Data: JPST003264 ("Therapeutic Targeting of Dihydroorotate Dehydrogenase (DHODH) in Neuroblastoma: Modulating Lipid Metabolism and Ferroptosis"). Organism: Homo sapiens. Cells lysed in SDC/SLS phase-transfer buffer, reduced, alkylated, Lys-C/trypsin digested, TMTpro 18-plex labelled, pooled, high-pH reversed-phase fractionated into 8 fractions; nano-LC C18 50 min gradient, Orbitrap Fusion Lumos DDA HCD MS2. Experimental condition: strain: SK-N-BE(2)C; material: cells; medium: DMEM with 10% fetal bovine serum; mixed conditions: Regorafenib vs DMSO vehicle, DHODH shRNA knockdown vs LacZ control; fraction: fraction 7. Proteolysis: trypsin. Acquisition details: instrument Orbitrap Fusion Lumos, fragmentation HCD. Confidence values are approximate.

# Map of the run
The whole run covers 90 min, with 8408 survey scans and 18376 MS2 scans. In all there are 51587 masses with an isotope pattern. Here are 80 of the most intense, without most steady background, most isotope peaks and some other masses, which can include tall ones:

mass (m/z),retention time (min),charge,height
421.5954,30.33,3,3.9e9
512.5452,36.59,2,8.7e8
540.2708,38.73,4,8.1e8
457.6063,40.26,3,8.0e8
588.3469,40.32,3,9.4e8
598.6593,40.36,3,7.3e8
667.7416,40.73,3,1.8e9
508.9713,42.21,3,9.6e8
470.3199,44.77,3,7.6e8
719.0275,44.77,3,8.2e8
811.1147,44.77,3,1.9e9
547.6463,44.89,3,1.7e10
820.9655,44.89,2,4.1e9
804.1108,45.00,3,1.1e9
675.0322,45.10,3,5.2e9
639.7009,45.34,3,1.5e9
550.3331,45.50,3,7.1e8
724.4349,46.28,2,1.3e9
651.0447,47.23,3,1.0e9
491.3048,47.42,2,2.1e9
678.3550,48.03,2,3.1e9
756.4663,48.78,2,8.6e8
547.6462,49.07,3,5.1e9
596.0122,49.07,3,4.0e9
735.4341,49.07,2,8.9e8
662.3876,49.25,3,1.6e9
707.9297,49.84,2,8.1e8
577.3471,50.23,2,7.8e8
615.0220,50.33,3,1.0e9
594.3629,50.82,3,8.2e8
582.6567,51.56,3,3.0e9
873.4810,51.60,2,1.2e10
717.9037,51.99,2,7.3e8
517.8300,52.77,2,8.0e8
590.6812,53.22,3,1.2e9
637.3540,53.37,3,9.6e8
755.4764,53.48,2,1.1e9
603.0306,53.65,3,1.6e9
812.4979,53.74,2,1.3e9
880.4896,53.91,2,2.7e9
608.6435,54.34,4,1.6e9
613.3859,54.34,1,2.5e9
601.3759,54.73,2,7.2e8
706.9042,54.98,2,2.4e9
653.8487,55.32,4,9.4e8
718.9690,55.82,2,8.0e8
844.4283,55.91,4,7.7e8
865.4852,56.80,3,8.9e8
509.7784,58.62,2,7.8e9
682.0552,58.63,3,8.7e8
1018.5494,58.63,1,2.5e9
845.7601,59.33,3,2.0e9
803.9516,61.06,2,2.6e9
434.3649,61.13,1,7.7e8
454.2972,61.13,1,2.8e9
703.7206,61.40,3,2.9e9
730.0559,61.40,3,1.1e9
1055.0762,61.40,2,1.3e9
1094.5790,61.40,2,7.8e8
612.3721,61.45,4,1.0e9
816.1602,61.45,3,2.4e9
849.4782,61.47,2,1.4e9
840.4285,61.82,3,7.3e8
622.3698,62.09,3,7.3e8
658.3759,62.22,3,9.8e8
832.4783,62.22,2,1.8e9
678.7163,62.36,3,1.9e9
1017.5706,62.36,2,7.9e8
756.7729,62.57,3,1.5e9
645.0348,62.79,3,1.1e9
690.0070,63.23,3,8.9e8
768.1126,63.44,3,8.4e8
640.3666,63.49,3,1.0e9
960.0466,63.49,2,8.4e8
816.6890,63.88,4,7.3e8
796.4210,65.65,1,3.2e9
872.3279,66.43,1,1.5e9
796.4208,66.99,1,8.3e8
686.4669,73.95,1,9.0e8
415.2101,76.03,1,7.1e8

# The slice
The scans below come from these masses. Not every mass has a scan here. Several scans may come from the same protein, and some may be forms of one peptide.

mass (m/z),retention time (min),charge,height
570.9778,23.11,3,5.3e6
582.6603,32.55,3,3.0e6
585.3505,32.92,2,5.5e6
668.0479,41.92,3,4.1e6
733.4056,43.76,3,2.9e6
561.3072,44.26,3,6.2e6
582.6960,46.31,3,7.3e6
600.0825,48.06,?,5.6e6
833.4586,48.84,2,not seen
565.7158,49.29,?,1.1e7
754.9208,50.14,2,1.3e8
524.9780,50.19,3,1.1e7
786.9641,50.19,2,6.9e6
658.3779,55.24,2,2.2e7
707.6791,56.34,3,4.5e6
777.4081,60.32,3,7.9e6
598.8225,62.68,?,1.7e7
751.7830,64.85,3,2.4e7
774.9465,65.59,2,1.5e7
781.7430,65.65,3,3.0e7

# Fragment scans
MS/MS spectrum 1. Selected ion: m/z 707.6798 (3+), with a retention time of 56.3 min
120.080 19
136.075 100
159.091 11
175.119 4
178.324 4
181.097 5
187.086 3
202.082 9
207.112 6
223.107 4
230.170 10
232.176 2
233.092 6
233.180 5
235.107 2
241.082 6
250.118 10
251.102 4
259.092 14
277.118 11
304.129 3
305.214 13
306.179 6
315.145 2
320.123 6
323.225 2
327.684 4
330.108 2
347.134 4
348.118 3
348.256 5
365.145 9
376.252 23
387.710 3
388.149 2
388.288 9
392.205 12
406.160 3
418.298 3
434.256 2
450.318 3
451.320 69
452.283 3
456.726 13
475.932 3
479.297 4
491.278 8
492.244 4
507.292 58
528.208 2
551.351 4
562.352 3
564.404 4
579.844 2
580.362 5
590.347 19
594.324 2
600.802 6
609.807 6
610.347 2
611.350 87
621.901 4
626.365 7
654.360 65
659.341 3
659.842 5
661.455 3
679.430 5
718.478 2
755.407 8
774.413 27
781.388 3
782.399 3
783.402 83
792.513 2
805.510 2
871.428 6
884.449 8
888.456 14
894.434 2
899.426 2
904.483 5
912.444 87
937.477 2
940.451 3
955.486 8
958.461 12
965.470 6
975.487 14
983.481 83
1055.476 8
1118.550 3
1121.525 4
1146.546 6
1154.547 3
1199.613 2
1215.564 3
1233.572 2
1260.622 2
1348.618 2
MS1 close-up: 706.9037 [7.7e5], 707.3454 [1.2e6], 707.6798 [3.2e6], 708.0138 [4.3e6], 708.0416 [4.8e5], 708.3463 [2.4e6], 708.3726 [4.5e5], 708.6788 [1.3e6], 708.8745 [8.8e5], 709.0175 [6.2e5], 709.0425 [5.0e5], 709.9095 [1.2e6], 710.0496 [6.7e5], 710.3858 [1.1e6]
Peak identities:
- y1 +K[TMTpro], 451.320
- y2 +C[Carbamidomethyl], 611.350
- y2^2, 306.179
- y3 +Y, 774.413
- y3^2, 387.710
- y4 +N, 888.456
- y5 +S, 975.487
- b1 +[TMTpro]-A, 376.252
- b2 +M, 507.292
- b3 +F, 654.360
- b4 +E, 783.402
- b5 +E, 912.444
- b6 +A, 983.481
- b7 +Y, 1146.546
- b8 +S, 1233.572
- y2-NH3, 594.324
- y4-NH3, 871.428
- y5-NH3, 958.461
- y6-NH3, 1121.525
- b5-H2O, 894.434
- b6-H2O, 965.470
- b8-H2O, 1215.564
- a1, 348.256
- a2, 479.297
- a3, 626.365
- a4, 755.407
- a5, 884.449
- a6, 955.486
- a7, 1118.550
- int(SN), 202.082
- int(AY-CO), 207.112
- int(YS-CO), 223.107
- int(YS-H2O), 233.092
- int(AY), 235.107
- int(EE-H2O), 241.082
- int(YS), 251.102
- int(EE), 259.092
- int(FE), 277.118
- int(YSN-H2O), 347.134
- int(YSN), 365.145
- int(FEE-H2O), 388.149
- int(FEE), 406.160
- int(YSNY), 528.208
- Imm-F, 120.080
- Imm-Y, 136.075
- cleaved tag, 305.214
Peptide: [TMTpro]-AMFEEAYSNYC[Carbamidomethyl]K[TMTpro] - 0.99
Looks chimeric with: [TMTpro]-GEVWQLLAGC[Carbamidomethyl]HNNDHLVEK[TMTpro]/4 at m/z 707.62, with b2 491.278, y2 580.362, b3 590.347, y3 679.430, y4 792.513, b5 904.483

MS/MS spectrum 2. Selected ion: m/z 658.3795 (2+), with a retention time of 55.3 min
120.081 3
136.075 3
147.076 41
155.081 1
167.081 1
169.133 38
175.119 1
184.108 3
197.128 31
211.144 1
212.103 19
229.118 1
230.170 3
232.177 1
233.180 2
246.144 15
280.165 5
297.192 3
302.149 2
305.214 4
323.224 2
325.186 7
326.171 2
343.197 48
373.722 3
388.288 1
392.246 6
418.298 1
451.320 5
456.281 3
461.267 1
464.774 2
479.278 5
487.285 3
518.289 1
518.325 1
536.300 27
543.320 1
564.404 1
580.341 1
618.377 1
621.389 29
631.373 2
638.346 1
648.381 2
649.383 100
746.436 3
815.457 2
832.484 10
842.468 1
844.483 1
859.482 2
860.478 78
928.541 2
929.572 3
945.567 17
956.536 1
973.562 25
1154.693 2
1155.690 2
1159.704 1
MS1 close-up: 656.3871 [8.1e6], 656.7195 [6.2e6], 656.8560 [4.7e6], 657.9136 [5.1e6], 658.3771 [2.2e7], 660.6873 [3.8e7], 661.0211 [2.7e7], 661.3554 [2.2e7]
Peak identities:
- y1 +Q, 147.076
- y2 +V, 246.144
- y3 +P, 343.197
- y4 +I, 456.281
- b1 +[TMTpro]-S, 392.246
- b2 +S, 479.278
- b3 +G, 536.300
- b4 +L, 649.383
- b5 +P, 746.436
- b6 +N, 860.478
- b7 +I, 973.562
- y2-NH3, 229.118
- y3-H2O, 325.186
- y3-NH3, 326.171
- b2-H2O, 461.267
- b3-H2O, 518.289
- b4-H2O, 631.373
- b6-H2O, 842.468
- b7-NH3, 956.536
- a4, 621.389
- a6, 832.484
- a7, 945.567
- int(PV-CO), 169.133
- int(PN-CO), 184.108
- int(PV), 197.128
- int(LP), 211.144
- int(PN), 212.103
- cleaved tag, 305.214
Peptide: [TMTpro]-SSGLPNIPVQ - 0.99

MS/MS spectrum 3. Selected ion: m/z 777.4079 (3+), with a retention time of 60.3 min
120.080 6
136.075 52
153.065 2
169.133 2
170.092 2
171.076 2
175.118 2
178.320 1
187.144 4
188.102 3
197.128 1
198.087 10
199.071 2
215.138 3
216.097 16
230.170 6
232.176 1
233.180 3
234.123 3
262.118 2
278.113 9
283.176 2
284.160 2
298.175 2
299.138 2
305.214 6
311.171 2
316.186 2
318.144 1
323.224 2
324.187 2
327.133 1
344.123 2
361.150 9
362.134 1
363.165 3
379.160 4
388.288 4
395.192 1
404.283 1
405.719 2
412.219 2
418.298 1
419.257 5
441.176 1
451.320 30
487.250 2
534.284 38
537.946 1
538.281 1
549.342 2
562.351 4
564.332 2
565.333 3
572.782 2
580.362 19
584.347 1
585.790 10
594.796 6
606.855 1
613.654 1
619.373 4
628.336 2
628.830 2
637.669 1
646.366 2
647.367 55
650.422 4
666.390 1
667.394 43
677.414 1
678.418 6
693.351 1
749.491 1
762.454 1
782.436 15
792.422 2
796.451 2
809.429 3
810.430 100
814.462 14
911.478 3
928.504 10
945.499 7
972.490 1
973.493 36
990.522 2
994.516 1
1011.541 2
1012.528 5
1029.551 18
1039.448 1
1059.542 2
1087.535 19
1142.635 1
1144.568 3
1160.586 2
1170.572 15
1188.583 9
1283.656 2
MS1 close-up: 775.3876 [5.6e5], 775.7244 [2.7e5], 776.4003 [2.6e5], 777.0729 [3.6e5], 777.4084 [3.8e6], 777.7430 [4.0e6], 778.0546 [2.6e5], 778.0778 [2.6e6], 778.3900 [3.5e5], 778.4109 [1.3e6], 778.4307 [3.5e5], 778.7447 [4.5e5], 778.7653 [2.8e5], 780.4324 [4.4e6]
Peak identities:
- y1 +K[TMTpro], 451.320
- y2 +E, 580.362
- y3 +S, 667.394
- y4 +F, 814.462
- y5 +N, 928.504
- y6 +T, 1029.551
- y7 +I, 1142.635
- b1 +[TMTpro]-N, 419.257
- b2 +D, 534.284
- b3 +L, 647.367
- b4 +Y, 810.430
- b5 +Y, 973.493
- b6 +N, 1087.535
- b7 +T, 1188.583
- y2-H2O, 562.351
- y4-H2O, 796.451
- y5-NH3, 911.478
- y6-H2O, 1011.541
- y6-NH3, 1012.528
- b4-H2O, 792.422
- b7-H2O, 1170.572
- b8-H2O, 1283.656
- a3, 619.373
- a4, 782.436
- a5, 945.499
- a6, 1059.542
- a7, 1160.586
- int(TI-CO), 187.144
- int(NT-CO), 188.102
- int(TI-H2O), 197.128
- int(NT-H2O), 198.087
- int(TI), 215.138
- int(NT), 216.097
- int(NF-CO), 234.123
- int(NF), 262.118
- int(YN), 278.113
- int(TIT-H2O), 298.175
- int(YY-CO), 299.138
- int(TIT), 316.186
- int(YY), 327.133
- int(YNT-H2O), 361.150
- int(TNF), 363.165
- int(YNT), 379.160
- int(YYN), 441.176
- Imm-F, 120.080
- Imm-Y, 136.075
- cleaved tag, 305.214
Peptide: [TMTpro]-NDLYYNTITNFSEK[TMTpro] - 0.99

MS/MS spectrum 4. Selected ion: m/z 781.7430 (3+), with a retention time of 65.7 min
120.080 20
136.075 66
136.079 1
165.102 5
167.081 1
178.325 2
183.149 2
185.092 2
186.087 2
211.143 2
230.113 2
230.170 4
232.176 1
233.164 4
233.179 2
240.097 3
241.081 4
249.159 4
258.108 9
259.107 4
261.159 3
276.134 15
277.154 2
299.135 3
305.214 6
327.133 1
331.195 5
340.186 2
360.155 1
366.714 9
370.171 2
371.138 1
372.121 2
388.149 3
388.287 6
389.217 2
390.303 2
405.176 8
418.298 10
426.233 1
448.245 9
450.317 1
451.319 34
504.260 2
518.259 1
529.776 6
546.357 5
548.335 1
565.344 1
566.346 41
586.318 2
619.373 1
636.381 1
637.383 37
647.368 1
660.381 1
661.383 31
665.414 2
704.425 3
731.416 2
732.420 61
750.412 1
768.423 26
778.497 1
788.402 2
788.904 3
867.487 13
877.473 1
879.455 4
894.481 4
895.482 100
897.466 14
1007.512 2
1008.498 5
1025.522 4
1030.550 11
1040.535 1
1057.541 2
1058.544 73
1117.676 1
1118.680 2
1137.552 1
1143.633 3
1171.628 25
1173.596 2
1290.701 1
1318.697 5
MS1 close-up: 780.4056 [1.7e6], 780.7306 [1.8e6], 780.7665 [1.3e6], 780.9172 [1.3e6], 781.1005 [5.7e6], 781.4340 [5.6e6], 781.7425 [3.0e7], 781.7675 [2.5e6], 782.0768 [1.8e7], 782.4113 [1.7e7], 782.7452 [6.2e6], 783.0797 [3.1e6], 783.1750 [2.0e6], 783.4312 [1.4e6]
Peak identities:
- y1 +K[TMTpro], 451.319
- y2 +D, 566.346
- y3 +A, 637.383
- y4 +M, 768.423
- y5 +E, 897.466
- y6 +Q, 1025.522
- b1 +[TMTpro]-L, 418.298
- b2 +Q, 546.357
- b3 +D, 661.383
- b4 +A, 732.420
- b5 +Y, 895.482
- b6 +Y, 1058.544
- b7 +I, 1171.628
- b8 +F, 1318.697
- y2-H2O, 548.335
- y3-H2O, 619.373
- y4-H2O, 750.412
- y5-H2O, 879.455
- y6-H2O, 1007.512
- y6-NH3, 1008.498
- y6-H2O^2, 504.260
- b5-H2O, 877.473
- b6-H2O, 1040.535
- a1, 390.303
- a4, 704.425
- a5, 867.487
- a6, 1030.550
- a7, 1143.633
- a8, 1290.701
- int(QE-CO), 230.113
- int(IF-CO), 233.164
- int(QE-H2O), 240.097
- int(YI-CO), 249.159
- int(QE), 258.108
- int(IF), 261.159
- int(FQ), 276.134
- int(YI), 277.154
- int(YY), 327.133
- int(IFQ), 389.217
- int(FQE), 405.176
- int(IFQE), 518.259
- Imm-F, 120.080
- Imm-Y, 136.075
- cleaved tag, 305.214
Peptide: [TMTpro]-LQDAYYIFQEMADK[TMTpro] - 0.99

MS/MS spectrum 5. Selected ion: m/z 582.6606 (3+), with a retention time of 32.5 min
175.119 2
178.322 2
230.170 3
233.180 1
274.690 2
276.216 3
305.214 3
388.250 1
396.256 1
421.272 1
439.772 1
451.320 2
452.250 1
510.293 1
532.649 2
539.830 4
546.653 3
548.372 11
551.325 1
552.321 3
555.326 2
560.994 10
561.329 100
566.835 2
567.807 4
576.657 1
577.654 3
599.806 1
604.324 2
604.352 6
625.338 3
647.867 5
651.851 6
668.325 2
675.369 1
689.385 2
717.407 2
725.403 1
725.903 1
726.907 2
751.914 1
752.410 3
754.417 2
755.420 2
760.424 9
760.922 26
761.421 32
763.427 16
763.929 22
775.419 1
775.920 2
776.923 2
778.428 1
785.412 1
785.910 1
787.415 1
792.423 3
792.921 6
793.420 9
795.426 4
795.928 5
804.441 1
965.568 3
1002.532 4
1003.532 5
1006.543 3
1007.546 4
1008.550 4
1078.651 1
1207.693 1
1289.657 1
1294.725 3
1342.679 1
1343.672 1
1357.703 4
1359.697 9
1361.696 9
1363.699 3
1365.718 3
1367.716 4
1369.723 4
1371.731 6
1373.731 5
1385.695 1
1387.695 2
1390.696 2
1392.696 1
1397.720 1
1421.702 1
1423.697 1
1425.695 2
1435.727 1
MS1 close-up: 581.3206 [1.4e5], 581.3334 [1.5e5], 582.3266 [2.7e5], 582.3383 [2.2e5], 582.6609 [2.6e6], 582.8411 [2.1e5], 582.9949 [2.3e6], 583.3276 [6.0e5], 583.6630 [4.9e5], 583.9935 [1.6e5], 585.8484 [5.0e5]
Peak identities:
- y1 +K[TMTpro], 451.320
- y2 +P, 548.372
- y2^2, 274.690
- y4^2 +SR, 396.256
- y5^2 +S, 439.772
- y6 +S, 965.568
- y7 +L, 1078.651
- y7^2, 539.830
- y8 +E, 1207.693
- y8^2, 604.352
- y9 +S, 1294.725
- y9^2, 647.867
- b1 +[TMTpro]-M[Oxidation], 452.250
- b3 +SE, 668.325
- b8^2, 599.806
- b3-CH4SO, 604.324
- b4-CH4SO, 717.407
- b5-CH4SO, 804.441
- precursor-CH4SO^3, 561.329
- precursor-H2O^3, 576.657
- cleaved tag, 305.214
Peptide: [TMTpro]-M[Oxidation]SELSSSRPK[TMTpro] - 0.90

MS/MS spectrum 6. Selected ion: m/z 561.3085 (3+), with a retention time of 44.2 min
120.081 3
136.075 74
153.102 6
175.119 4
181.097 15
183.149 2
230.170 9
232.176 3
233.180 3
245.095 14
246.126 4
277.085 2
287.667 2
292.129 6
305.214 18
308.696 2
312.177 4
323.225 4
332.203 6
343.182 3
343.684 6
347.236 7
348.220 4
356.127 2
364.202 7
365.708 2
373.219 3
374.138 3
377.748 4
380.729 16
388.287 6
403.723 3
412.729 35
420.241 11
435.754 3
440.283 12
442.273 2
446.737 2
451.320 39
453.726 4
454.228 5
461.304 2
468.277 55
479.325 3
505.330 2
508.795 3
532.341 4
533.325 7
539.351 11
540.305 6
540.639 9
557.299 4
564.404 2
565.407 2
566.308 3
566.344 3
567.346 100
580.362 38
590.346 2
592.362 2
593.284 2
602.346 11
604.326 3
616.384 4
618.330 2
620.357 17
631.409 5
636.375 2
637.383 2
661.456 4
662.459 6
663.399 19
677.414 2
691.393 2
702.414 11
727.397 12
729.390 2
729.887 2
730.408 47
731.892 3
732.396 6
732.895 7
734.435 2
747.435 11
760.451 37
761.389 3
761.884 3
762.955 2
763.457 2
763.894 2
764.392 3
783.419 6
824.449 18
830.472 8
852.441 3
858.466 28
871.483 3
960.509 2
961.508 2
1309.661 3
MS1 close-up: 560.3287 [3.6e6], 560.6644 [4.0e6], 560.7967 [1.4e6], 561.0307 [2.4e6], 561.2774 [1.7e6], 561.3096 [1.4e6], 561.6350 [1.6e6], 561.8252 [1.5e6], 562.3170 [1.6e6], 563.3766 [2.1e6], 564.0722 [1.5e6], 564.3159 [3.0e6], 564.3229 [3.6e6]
Peak identities:
- y1 +K[TMTpro], 451.320
- y2 +E, 580.362
- y3 +M[Oxidation], 727.397
- y3^2, 364.202
- y4 +P, 824.449
- y4^2, 412.729
- b1 +[TMTpro]-Y, 468.277
- b2 +V, 567.346
- b3 +Y, 730.408
- b4 +Q, 858.466
- y3-CH4SO, 663.399
- y3-CH4SO^2, 332.203
- y4-CH4SO, 760.451
- y4-CH4SO^2, 380.729
- y4-H2O^2, 403.723
- a1, 440.283
- a2, 539.351
- a3, 702.414
- a4, 830.472
- int(PM[Oxidation]), 245.095
- int(M[Oxidation]E), 277.085
- int(YQ), 292.129
- int(PM[Oxidation]E-H2O), 356.127
- int(PM[Oxidation]E), 374.138
- Imm-Y, 136.075
- cleaved tag, 305.214
Peptide: [TMTpro]-YVYQPM[Oxidation]EK[TMTpro] - 0.99

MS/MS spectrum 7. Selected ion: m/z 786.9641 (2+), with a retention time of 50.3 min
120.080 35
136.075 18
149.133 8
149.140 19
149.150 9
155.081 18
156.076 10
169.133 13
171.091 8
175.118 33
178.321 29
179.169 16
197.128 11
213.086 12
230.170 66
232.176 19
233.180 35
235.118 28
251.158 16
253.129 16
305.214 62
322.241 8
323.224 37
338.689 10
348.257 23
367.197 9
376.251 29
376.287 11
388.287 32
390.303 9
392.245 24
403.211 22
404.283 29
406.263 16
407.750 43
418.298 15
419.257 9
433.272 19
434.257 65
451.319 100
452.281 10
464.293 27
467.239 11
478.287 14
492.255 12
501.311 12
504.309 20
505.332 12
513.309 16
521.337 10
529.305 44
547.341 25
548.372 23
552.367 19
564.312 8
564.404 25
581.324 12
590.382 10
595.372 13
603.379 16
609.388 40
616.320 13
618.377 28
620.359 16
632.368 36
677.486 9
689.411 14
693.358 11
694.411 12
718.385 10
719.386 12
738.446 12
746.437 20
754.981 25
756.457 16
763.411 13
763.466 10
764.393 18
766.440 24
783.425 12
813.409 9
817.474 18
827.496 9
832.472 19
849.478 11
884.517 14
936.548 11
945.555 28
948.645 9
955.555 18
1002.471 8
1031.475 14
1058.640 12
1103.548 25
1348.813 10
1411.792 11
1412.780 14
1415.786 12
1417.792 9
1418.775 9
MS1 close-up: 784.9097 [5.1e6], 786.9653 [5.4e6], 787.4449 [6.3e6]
Peak identities:
- y1 +K[TMTpro], 451.319
- y2 +T, 552.367
- y3 +G, 609.388
- y4 +F, 756.457
- y5 +A, 827.496
- y6 +G, 884.517
- y7 +A, 955.555
- b1 +[TMTpro]-E, 434.257
- b2 +L, 547.341
- b3 +A, 618.377
- b4 +A, 689.411
- b5 +G, 746.437
- b6 +A, 817.474
- y4-H2O, 738.446
- a1, 406.263
- a3, 590.382
- Imm-F, 120.080
- cleaved tag, 305.214
Peptide: [TMTpro]-ELAAGAFGTK[TMTpro] - 0.99

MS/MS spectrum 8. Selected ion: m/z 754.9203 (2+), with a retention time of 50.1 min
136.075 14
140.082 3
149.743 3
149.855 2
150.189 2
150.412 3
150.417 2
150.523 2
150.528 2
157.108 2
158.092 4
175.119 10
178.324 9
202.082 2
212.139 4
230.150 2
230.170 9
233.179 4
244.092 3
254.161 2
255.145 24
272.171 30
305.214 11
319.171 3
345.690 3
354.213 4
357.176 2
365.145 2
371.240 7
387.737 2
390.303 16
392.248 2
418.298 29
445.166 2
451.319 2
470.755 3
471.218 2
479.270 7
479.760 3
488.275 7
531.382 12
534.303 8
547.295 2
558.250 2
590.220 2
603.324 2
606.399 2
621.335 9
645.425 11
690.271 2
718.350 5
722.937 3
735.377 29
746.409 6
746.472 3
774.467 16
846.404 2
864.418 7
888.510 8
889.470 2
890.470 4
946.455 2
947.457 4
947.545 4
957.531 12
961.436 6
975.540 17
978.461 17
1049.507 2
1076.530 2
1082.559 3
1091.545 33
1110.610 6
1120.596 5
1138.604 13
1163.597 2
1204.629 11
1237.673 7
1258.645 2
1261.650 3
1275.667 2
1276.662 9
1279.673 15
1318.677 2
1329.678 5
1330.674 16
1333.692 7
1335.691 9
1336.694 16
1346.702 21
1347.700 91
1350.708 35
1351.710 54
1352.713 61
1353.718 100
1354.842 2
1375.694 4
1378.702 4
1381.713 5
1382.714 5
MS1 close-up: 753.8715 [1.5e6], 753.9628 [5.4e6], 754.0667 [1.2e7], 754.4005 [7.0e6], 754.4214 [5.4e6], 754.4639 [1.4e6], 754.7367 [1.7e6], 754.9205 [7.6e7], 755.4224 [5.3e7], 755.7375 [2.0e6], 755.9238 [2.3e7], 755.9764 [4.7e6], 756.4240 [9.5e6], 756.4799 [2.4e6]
Peak identities:
- y1 +R, 175.119
- y2 +P, 272.171
- y3 +V, 371.240
- y4 +Y, 534.303
- y5 +S, 621.335
- y6 +N, 735.377
- y7 +E, 864.418
- y8 +N, 978.461
- y9 +L, 1091.545
- b1 +[TMTpro]-L, 418.298
- b2 +L, 531.382
- b3 +N, 645.425
- b4 +E, 774.467
- b5 +N, 888.510
- b6 +S, 975.540
- b7 +Y, 1138.604
- b8 +V, 1237.673
- y1-H2O, 157.108
- y1-NH3, 158.092
- y2-H2O, 254.161
- y2-NH3, 255.145
- y3-NH3, 354.213
- y5-H2O, 603.324
- y6-NH3, 718.350
- y7-H2O, 846.404
- y8-NH3, 961.436
- b6-H2O, 957.531
- b7-H2O, 1120.596
- a1, 390.303
- a4, 746.472
- a6, 947.545
- a7, 1110.610
- precursor-NH3^2, 746.409
- int(LNE), 357.176
- int(NSY), 365.145
- int(NENS), 445.166
- int(LNEN), 471.218
- Imm-Y, 136.075
- cleaved tag, 305.214
Peptide: [TMTpro]-LLNENSYVPR - 0.99

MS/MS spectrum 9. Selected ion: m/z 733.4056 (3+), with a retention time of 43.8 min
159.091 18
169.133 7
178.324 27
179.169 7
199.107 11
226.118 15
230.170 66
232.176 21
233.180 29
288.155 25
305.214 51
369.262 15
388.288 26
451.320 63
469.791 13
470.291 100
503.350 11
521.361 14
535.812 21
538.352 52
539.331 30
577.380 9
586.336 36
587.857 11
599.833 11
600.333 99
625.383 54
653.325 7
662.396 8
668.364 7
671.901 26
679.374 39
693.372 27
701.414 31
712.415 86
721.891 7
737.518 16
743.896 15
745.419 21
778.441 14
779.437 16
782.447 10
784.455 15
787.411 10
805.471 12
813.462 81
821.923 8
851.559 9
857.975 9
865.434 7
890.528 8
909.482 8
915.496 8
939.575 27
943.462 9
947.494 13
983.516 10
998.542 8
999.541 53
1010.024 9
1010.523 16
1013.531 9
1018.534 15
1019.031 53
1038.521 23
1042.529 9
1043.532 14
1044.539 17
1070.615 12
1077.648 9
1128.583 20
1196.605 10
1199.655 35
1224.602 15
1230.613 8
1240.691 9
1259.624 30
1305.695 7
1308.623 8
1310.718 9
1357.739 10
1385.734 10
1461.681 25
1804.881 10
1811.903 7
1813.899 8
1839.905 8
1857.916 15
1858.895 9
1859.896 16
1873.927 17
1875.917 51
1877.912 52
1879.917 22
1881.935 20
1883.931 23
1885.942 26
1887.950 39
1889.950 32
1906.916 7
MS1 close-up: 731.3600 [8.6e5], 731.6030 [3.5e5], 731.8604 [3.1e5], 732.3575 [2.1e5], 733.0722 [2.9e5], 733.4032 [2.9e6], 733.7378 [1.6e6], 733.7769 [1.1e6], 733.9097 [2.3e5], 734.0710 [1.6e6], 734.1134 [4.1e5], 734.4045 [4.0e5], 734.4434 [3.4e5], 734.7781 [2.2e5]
Peak identities:
- y1 +K[TMTpro], 451.320
- y2 +S, 538.352
- y3 +S, 625.383
- y4 +S, 712.415
- y5 +T, 813.462
- y6 +W, 999.541
- y7 +E, 1128.583
- y8 +M, 1259.624
- y10 +SD, 1461.681
- b1 +[TMTpro]-K[TMTpro], 737.518
- b1^2, 369.262
- b3 +SD, 939.575
- b3^2, 470.291
- b4 +M, 1070.615
- b4^2, 535.812
- b5 +E, 1199.655
- b5^2, 600.333
- b6 +W, 1385.734
- b6^2, 693.372
- b7^2 +T, 743.896
- b8^2 +S, 787.411
- b9-H2O^2, 821.923
- b10-H2O^2, 865.434
- a6, 1357.739
- Imm-W, 159.091
- cleaved tag, 305.214
Peptide: [TMTpro]-K[TMTpro]SDMEWTSSSK[TMTpro] - 0.90

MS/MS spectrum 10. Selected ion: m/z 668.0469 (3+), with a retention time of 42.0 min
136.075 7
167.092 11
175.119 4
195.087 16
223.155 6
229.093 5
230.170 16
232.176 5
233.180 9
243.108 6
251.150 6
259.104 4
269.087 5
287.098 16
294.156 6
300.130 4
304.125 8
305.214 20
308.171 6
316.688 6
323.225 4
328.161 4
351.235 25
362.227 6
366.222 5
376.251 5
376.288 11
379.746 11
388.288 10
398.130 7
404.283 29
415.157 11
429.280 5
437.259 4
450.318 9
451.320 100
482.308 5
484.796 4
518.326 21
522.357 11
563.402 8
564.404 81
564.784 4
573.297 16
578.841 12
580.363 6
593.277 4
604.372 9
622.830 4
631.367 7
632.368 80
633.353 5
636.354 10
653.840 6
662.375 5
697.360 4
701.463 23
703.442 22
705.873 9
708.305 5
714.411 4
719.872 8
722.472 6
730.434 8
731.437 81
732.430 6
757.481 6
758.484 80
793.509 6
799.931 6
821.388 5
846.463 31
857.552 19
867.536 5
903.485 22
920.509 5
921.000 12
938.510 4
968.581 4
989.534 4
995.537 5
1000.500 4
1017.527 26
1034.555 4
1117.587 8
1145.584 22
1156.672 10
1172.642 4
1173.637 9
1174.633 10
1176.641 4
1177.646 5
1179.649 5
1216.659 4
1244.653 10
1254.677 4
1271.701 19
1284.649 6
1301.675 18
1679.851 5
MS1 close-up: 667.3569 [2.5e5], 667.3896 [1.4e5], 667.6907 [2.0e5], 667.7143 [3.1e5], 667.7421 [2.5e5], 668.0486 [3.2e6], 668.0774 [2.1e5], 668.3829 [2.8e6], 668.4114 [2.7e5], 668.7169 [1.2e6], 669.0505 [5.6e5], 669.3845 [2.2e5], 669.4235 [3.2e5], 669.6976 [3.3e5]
Peak identities:
- y1 +K[TMTpro], 451.320
- y2 +L, 564.404
- y3 +H, 701.463
- y3^2, 351.235
- y4 +G, 758.484
- y4^2, 379.746
- y5 +V, 857.552
- y5^2, 429.280
- y8 +GNQ, 1156.672
- y8^2, 578.841
- y9 +N[Deamidated], 1271.701
- y9^2, 636.354
- y12^2 +NNV, 799.931
- b1 +[TMTpro]-V, 404.283
- b2 +N, 518.326
- b3 +N, 632.368
- b4 +V, 731.437
- b5 +N[Deamidated], 846.463
- b6 +G, 903.485
- b7 +N, 1017.527
- b8 +Q, 1145.584
- b9 +V, 1244.653
- b10 +G, 1301.675
- b11^2 +H, 719.872
- y6-NH3, 968.581
- y6-NH3^2, 484.796
- y9-NH3, 1254.677
- b4-NH3, 714.411
- b7-NH3, 1000.500
- b10-NH3, 1284.649
- a1, 376.288
- a3, 604.372
- a4, 703.442
- a7, 989.534
- a8, 1117.587
- a9, 1216.659
- precursor-NH3^3, 662.375
- int(GH-CO), 167.092
- int(GH), 195.087
- int(HL-CO), 223.155
- int(NN), 229.093
- int(NQ), 243.108
- int(HL), 251.150
- int(N[Deamidated]GN), 287.098
- int(VGH), 294.156
- int(GNQ), 300.130
- int(GHL), 308.171
- int(NNV), 328.161
- int(N[Deamidated]GNQ), 415.157
- cleaved tag, 305.214
Peptide: [TMTpro]-VNNVN[Deamidated]GNQVGHLK[TMTpro] - 0.99

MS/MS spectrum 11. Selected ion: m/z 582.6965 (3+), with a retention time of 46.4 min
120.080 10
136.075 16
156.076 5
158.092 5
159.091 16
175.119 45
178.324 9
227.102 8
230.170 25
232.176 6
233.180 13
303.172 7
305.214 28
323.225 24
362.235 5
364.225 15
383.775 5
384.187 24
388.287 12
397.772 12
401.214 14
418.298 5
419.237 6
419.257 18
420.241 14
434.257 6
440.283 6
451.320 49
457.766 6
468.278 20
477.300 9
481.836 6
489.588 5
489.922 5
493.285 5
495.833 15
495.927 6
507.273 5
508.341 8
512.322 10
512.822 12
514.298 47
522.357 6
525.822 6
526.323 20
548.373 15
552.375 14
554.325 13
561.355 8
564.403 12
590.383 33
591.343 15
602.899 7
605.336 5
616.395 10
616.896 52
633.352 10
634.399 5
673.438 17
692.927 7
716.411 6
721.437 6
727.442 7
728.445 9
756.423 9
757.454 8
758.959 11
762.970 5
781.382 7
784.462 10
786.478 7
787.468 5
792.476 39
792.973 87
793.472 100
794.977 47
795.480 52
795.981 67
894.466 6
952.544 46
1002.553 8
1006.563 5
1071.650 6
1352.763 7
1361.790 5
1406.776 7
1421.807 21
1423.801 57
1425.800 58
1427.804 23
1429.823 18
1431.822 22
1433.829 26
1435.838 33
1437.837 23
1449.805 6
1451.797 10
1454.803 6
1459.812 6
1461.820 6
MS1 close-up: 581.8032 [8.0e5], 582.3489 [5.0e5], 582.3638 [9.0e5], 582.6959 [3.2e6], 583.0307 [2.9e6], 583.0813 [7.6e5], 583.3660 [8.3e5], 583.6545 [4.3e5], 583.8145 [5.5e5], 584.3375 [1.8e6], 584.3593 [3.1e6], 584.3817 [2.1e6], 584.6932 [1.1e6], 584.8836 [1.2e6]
Peak identities:
- y1 +R, 175.119
- y3 +PE, 401.214
- y4 +L, 514.298
- y6 +LE, 756.423
- y8 +PV, 952.544
- y9^2 +K[TMTpro], 692.927
- b1 +[TMTpro]-G, 362.235
- b2^2 +K[TMTpro], 397.772
- b4^2 +PV, 495.833
- b5^2 +L, 552.375
- b6^2 +E, 616.896
- b7^2 +L, 673.438
- b9^2 +PE, 786.478
- y1-NH3, 158.092
- y3-NH3, 384.187
- cleaved tag, 305.214
Peptide: [TMTpro]-GK[TMTpro]PVLELPER - 0.99

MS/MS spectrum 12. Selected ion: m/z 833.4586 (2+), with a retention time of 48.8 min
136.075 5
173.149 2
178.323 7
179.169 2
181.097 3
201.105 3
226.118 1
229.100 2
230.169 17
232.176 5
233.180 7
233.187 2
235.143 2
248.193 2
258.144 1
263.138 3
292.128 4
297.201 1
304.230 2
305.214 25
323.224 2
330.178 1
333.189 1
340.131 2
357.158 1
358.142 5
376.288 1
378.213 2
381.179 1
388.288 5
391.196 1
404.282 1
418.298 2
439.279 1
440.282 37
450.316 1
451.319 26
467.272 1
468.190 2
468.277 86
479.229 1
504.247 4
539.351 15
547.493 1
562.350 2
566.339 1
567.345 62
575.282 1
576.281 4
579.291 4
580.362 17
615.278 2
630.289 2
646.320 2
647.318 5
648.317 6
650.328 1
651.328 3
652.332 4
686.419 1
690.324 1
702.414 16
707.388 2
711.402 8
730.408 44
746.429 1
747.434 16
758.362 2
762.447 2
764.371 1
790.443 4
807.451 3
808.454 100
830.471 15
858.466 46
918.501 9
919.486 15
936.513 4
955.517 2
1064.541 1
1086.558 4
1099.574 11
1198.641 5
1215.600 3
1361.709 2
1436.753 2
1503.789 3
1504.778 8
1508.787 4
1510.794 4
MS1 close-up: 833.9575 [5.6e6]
Against scan 6, the neutral mass is about 16.00 Da lighter. The peaks in common include that scan's b1, b2, b3, b4, y1 and y2. Shifted by that mass: that scan's y3 to 711.402, y4 to 808.454.
Peak identities:
- y1 +K[TMTpro], 451.319
- y2 +E, 580.362
- y3 +M, 711.402
- y4 +P, 808.454
- y5 +Q, 936.513
- y6 +Y, 1099.574
- y7 +V, 1198.641
- b1 +[TMTpro]-Y, 468.277
- b2 +V, 567.345
- b3 +Y, 730.408
- b4 +Q, 858.466
- b5 +P, 955.517
- b6 +M, 1086.558
- b7 +E, 1215.600
- y2-H2O, 562.350
- y4-H2O, 790.443
- y5-H2O, 918.501
- y5-NH3, 919.486
- a1, 440.282
- a2, 539.351
- a3, 702.414
- a4, 830.471
- int(PM-CO), 201.105
- int(QP), 226.118
- int(PM), 229.100
- int(VY-CO), 235.143
- int(VY), 263.138
- int(YQ), 292.128
- int(PME-H2O), 340.131
- int(QPM), 357.158
- int(PME), 358.142
- int(VYQ), 391.196
- Imm-Y, 136.075
- cleaved tag, 305.214
Peptide: [TMTpro]-YVYQPMEK[TMTpro] - 0.99

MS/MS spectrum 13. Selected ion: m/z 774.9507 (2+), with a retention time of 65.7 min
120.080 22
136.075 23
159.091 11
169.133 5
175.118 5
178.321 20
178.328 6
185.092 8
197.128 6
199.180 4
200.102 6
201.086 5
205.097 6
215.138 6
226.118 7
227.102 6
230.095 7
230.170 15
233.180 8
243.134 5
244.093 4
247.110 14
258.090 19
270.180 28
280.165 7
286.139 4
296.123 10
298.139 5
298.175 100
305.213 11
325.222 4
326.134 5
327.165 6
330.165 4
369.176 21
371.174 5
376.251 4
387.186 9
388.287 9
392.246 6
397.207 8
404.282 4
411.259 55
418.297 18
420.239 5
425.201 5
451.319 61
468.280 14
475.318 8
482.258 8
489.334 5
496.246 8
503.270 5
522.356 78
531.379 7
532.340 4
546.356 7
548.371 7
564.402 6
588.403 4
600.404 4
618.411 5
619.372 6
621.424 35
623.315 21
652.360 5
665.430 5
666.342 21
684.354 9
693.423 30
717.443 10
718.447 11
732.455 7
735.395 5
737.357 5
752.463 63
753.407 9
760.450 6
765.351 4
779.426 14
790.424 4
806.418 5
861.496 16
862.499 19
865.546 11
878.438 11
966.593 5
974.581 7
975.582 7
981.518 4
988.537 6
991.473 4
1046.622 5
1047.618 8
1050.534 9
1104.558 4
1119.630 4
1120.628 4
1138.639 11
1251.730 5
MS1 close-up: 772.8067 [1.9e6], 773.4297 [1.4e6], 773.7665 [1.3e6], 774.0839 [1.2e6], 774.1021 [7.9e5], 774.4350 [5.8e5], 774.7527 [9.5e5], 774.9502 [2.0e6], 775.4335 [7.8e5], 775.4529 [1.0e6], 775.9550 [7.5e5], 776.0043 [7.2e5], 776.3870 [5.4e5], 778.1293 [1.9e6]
Peak identities:
- y1 +K[TMTpro], 451.319
- y2 +A, 522.356
- y3 +V, 621.424
- y4 +M, 752.463
- y5 +I, 865.546
- y6 +T, 966.593
- y8 +GD, 1138.639
- y9 +L, 1251.730
- b2 +[Acetyl]-AA, 185.092
- b3 +I, 298.175
- b4 +L, 411.259
- b5 +G, 468.280
- b7 +DT, 684.354
- y8-H2O, 1120.628
- b3-H2O, 280.165
- b7-H2O, 666.342
- b8-H2O, 779.426
- a3, 270.180
- int(TI-H2O), 197.128
- int(TI), 215.138
- int(LGD), 286.139
- int(DTI), 330.165
- int(LGDT), 387.186
- cleaved tag, 305.213
Peptide: [Acetyl]-AAILGDTIMVAK[TMTpro] - 0.99

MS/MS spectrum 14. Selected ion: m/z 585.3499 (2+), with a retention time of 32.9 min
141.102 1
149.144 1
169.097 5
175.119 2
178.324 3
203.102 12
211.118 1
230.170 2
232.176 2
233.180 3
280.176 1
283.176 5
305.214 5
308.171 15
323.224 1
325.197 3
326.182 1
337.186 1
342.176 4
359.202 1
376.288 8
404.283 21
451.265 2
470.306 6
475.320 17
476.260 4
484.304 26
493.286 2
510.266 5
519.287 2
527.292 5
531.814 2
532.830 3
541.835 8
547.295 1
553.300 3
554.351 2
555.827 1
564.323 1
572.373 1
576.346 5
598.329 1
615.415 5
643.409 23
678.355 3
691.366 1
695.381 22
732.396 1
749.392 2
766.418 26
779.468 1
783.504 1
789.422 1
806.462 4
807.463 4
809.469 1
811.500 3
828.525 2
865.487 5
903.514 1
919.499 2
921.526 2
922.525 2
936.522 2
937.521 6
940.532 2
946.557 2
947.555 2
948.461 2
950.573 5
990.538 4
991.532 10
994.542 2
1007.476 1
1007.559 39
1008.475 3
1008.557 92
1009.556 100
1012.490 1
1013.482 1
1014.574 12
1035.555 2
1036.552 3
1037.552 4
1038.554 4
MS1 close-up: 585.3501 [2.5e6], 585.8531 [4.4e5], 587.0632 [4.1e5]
Peak identities:
- y2 +PS, 203.102
- y3 +R, 359.202
- y5 +PA, 527.292
- y6 +A, 598.329
- y7 +P, 695.381
- y8 +A, 766.418
- b1 +[TMTpro]-V, 404.283
- b2 +A, 475.320
- b3 +P, 572.373
- b4 +A, 643.409
- b6 +PA, 811.500
- b7^2 +R, 484.304
- b8^2 +P, 532.830
- y3-NH3, 342.176
- y5-NH3, 510.266
- y7-NH3, 678.355
- y8-NH3, 749.392
- b7-NH3, 950.573
- a1, 376.288
- a4, 615.415
- a6, 783.504
- precursor-H2O^2, 576.346
- int(PAR), 325.197
- int(APAP), 337.186
- int(PAPAR), 493.286
- cleaved tag, 305.214
Peptide: [TMTpro]-VAPAPARPS - 0.99

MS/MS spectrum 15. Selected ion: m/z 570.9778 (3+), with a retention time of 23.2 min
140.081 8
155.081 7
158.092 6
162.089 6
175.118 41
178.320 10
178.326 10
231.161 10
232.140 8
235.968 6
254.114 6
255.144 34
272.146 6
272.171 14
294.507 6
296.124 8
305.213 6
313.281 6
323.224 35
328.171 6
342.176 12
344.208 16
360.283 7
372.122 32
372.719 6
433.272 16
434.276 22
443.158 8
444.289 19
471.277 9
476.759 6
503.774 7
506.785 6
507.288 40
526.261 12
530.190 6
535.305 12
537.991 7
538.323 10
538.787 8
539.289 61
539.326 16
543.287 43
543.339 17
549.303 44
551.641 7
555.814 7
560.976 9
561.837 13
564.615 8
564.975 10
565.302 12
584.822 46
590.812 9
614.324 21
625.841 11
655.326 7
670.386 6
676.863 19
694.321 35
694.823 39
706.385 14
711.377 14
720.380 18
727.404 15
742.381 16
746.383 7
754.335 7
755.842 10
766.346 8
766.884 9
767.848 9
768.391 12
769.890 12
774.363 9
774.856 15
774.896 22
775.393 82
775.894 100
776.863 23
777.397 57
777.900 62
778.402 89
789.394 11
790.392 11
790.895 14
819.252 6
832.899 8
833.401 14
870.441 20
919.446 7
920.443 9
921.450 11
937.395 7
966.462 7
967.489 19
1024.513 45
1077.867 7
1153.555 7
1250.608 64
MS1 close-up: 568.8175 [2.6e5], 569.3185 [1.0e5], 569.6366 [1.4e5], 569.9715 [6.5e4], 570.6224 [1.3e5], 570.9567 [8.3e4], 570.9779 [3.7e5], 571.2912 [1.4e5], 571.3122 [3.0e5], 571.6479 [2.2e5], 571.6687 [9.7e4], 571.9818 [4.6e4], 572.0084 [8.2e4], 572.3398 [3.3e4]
Peak identities:
- y1 +R, 175.118
- y2 +P, 272.171
- y5 +PSS, 543.287
- y5^2, 272.146
- y6 +A, 614.324
- y7 +Q, 742.381
- y9 +GA, 870.441
- y10 +P, 967.489
- y11 +G, 1024.513
- y12 +E, 1153.555
- y13 +P, 1250.608
- b1^2 +[TMTpro]-R, 231.161
- b3^2 +PE, 344.208
- b4^2 +G, 372.719
- b8^2, 549.303
- b9^2 +A, 584.822
- b11^2 +PS, 676.863
- b12^2 +S, 720.380
- y1-NH3, 158.092
- y2-NH3, 255.144
- y3-NH3, 342.176
- y5-NH3, 526.261
- b3-NH3, 670.386
- b4-NH3, 727.404
- b7-NH3^2, 476.759
- b12-H2O^2, 711.377
- precursor-H2O^3, 564.975
- precursor-NH3^3, 565.302
- cleaved tag, 305.213
Peptide: [TMTpro]-RPEGPGAQAPSSPR - 0.99

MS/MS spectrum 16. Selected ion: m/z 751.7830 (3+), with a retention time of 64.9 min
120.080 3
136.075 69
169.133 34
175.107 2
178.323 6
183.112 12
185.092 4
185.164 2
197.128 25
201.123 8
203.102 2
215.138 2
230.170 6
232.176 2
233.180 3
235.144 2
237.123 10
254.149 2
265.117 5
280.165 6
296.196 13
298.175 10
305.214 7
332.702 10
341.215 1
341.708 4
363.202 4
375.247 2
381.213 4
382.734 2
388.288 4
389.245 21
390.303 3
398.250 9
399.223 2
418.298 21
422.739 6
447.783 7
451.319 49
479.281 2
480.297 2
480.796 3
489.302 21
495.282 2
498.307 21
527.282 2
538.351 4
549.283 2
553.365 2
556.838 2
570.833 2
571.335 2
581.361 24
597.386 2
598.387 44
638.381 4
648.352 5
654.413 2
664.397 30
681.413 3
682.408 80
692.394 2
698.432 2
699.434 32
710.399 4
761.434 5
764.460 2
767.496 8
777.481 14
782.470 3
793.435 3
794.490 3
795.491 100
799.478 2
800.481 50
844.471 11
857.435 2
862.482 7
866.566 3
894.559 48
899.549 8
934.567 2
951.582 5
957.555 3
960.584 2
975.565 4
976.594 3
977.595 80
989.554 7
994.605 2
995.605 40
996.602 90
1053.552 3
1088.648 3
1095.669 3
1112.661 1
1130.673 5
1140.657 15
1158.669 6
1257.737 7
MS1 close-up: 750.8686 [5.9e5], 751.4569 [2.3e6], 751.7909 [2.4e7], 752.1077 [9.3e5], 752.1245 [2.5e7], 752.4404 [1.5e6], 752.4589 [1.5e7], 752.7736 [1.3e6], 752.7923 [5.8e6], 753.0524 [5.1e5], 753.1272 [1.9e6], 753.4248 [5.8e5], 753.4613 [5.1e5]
Peak identities:
- y1 +K[TMTpro], 451.319
- y2 +F, 598.387
- y3 +T, 699.434
- y4 +T, 800.481
- y5 +V, 899.549
- y6 +P, 996.602
- y7 +V, 1095.669
- b1 +[TMTpro]-L, 418.298
- b2 +Y, 581.361
- b3 +T, 682.408
- b4 +L, 795.491
- b5 +V, 894.559
- b6 +T, 995.605
- b7 +Y, 1158.669
- b8 +V, 1257.737
- y3-H2O^2, 341.215
- y3-NH3^2, 341.708
- y4-H2O, 782.470
- b3-H2O, 664.397
- b4-H2O, 777.481
- b6-H2O, 977.595
- b7-H2O, 1140.657
- a1, 390.303
- a2, 553.365
- a3, 654.413
- a4, 767.496
- a5, 866.566
- a7, 1130.673
- int(VP-CO), 169.133
- int(TT-CO), 175.107
- int(VT-H2O), 183.112
- int(TT-H2O), 185.092
- int(VP), 197.128
- int(VT), 201.123
- int(TT), 203.102
- int(TL), 215.138
- int(YT-CO), 237.123
- int(YT), 265.117
- int(PVT-H2O), 280.165
- int(VPV), 296.196
- int(PVT), 298.175
- int(PVTT), 399.223
- Imm-F, 120.080
- Imm-Y, 136.075
- cleaved tag, 305.214
Peptide: [TMTpro]-LYTLVTYVPVTTFK[TMTpro] - 0.99

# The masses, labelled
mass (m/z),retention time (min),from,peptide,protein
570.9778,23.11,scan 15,[TMTpro]-RPEGPGAQAPSSPR,TXLNA
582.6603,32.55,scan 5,[TMTpro]-M[Oxidation]SELSSSRPK[TMTpro],HLTF
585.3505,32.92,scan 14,[TMTpro]-VAPAPARPS,ARCN1
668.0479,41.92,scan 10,[TMTpro]-VNNVN[Deamidated]GNQVGHLK[TMTpro],HLTF
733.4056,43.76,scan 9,[TMTpro]-K[TMTpro]SDMEWTSSSK[TMTpro],HLTF
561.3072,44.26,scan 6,[TMTpro]-YVYQPM[Oxidation]EK[TMTpro],ARCN1
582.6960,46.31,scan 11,[TMTpro]-GK[TMTpro]PVLELPER,HLTF
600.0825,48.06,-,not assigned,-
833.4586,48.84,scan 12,[TMTpro]-YVYQPMEK[TMTpro],ARCN1
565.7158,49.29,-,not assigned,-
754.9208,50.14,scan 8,[TMTpro]-LLNENSYVPR,TFRC
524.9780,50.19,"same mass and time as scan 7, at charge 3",[TMTpro]-ELAAGAFGTK[TMTpro],HLTF
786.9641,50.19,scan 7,[TMTpro]-ELAAGAFGTK[TMTpro],HLTF
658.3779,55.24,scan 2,[TMTpro]-SSGLPNIPVQ,TFRC
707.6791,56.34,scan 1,[TMTpro]-AMFEEAYSNYC[Carbamidomethyl]K[TMTpro],COQ8A
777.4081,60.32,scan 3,[TMTpro]-NDLYYNTITNFSEK[TMTpro],HLTF
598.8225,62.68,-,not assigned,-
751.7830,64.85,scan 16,[TMTpro]-LYTLVTYVPVTTFK[TMTpro],RPL31
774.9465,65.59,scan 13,[Acetyl]-AAILGDTIMVAK[TMTpro],COQ8A
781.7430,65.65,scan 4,[TMTpro]-LQDAYYIFQEMADK[TMTpro],COPE

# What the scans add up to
- Scans 1 and 13: 2 peptides of Atypical kinase COQ8A, mitochondrial (COQ8A, Q8NI60). These scans cover residues 2-13 and 631-642 of its 647 residues.
- Scans 2 and 8: 2 peptides of Transferrin receptor protein 1 (TFRC, P02786). These scans cover residues 146-155 and 326-335 of its 760 residues.
- Scans 3, 5, 7, 9, 10 and 11: 6 peptides of Helicase-like transcription factor (HLTF, Q14527). These scans cover residues 100-112, 268-281, 377-386, 652-661, 824-834 and 979-988 of its 1009 residues.
- Scans 6, 12 and 14: 2 peptides of Coatomer subunit delta (ARCN1, P48444). These scans cover residues 56-63 and 212-220 of its 511 residues.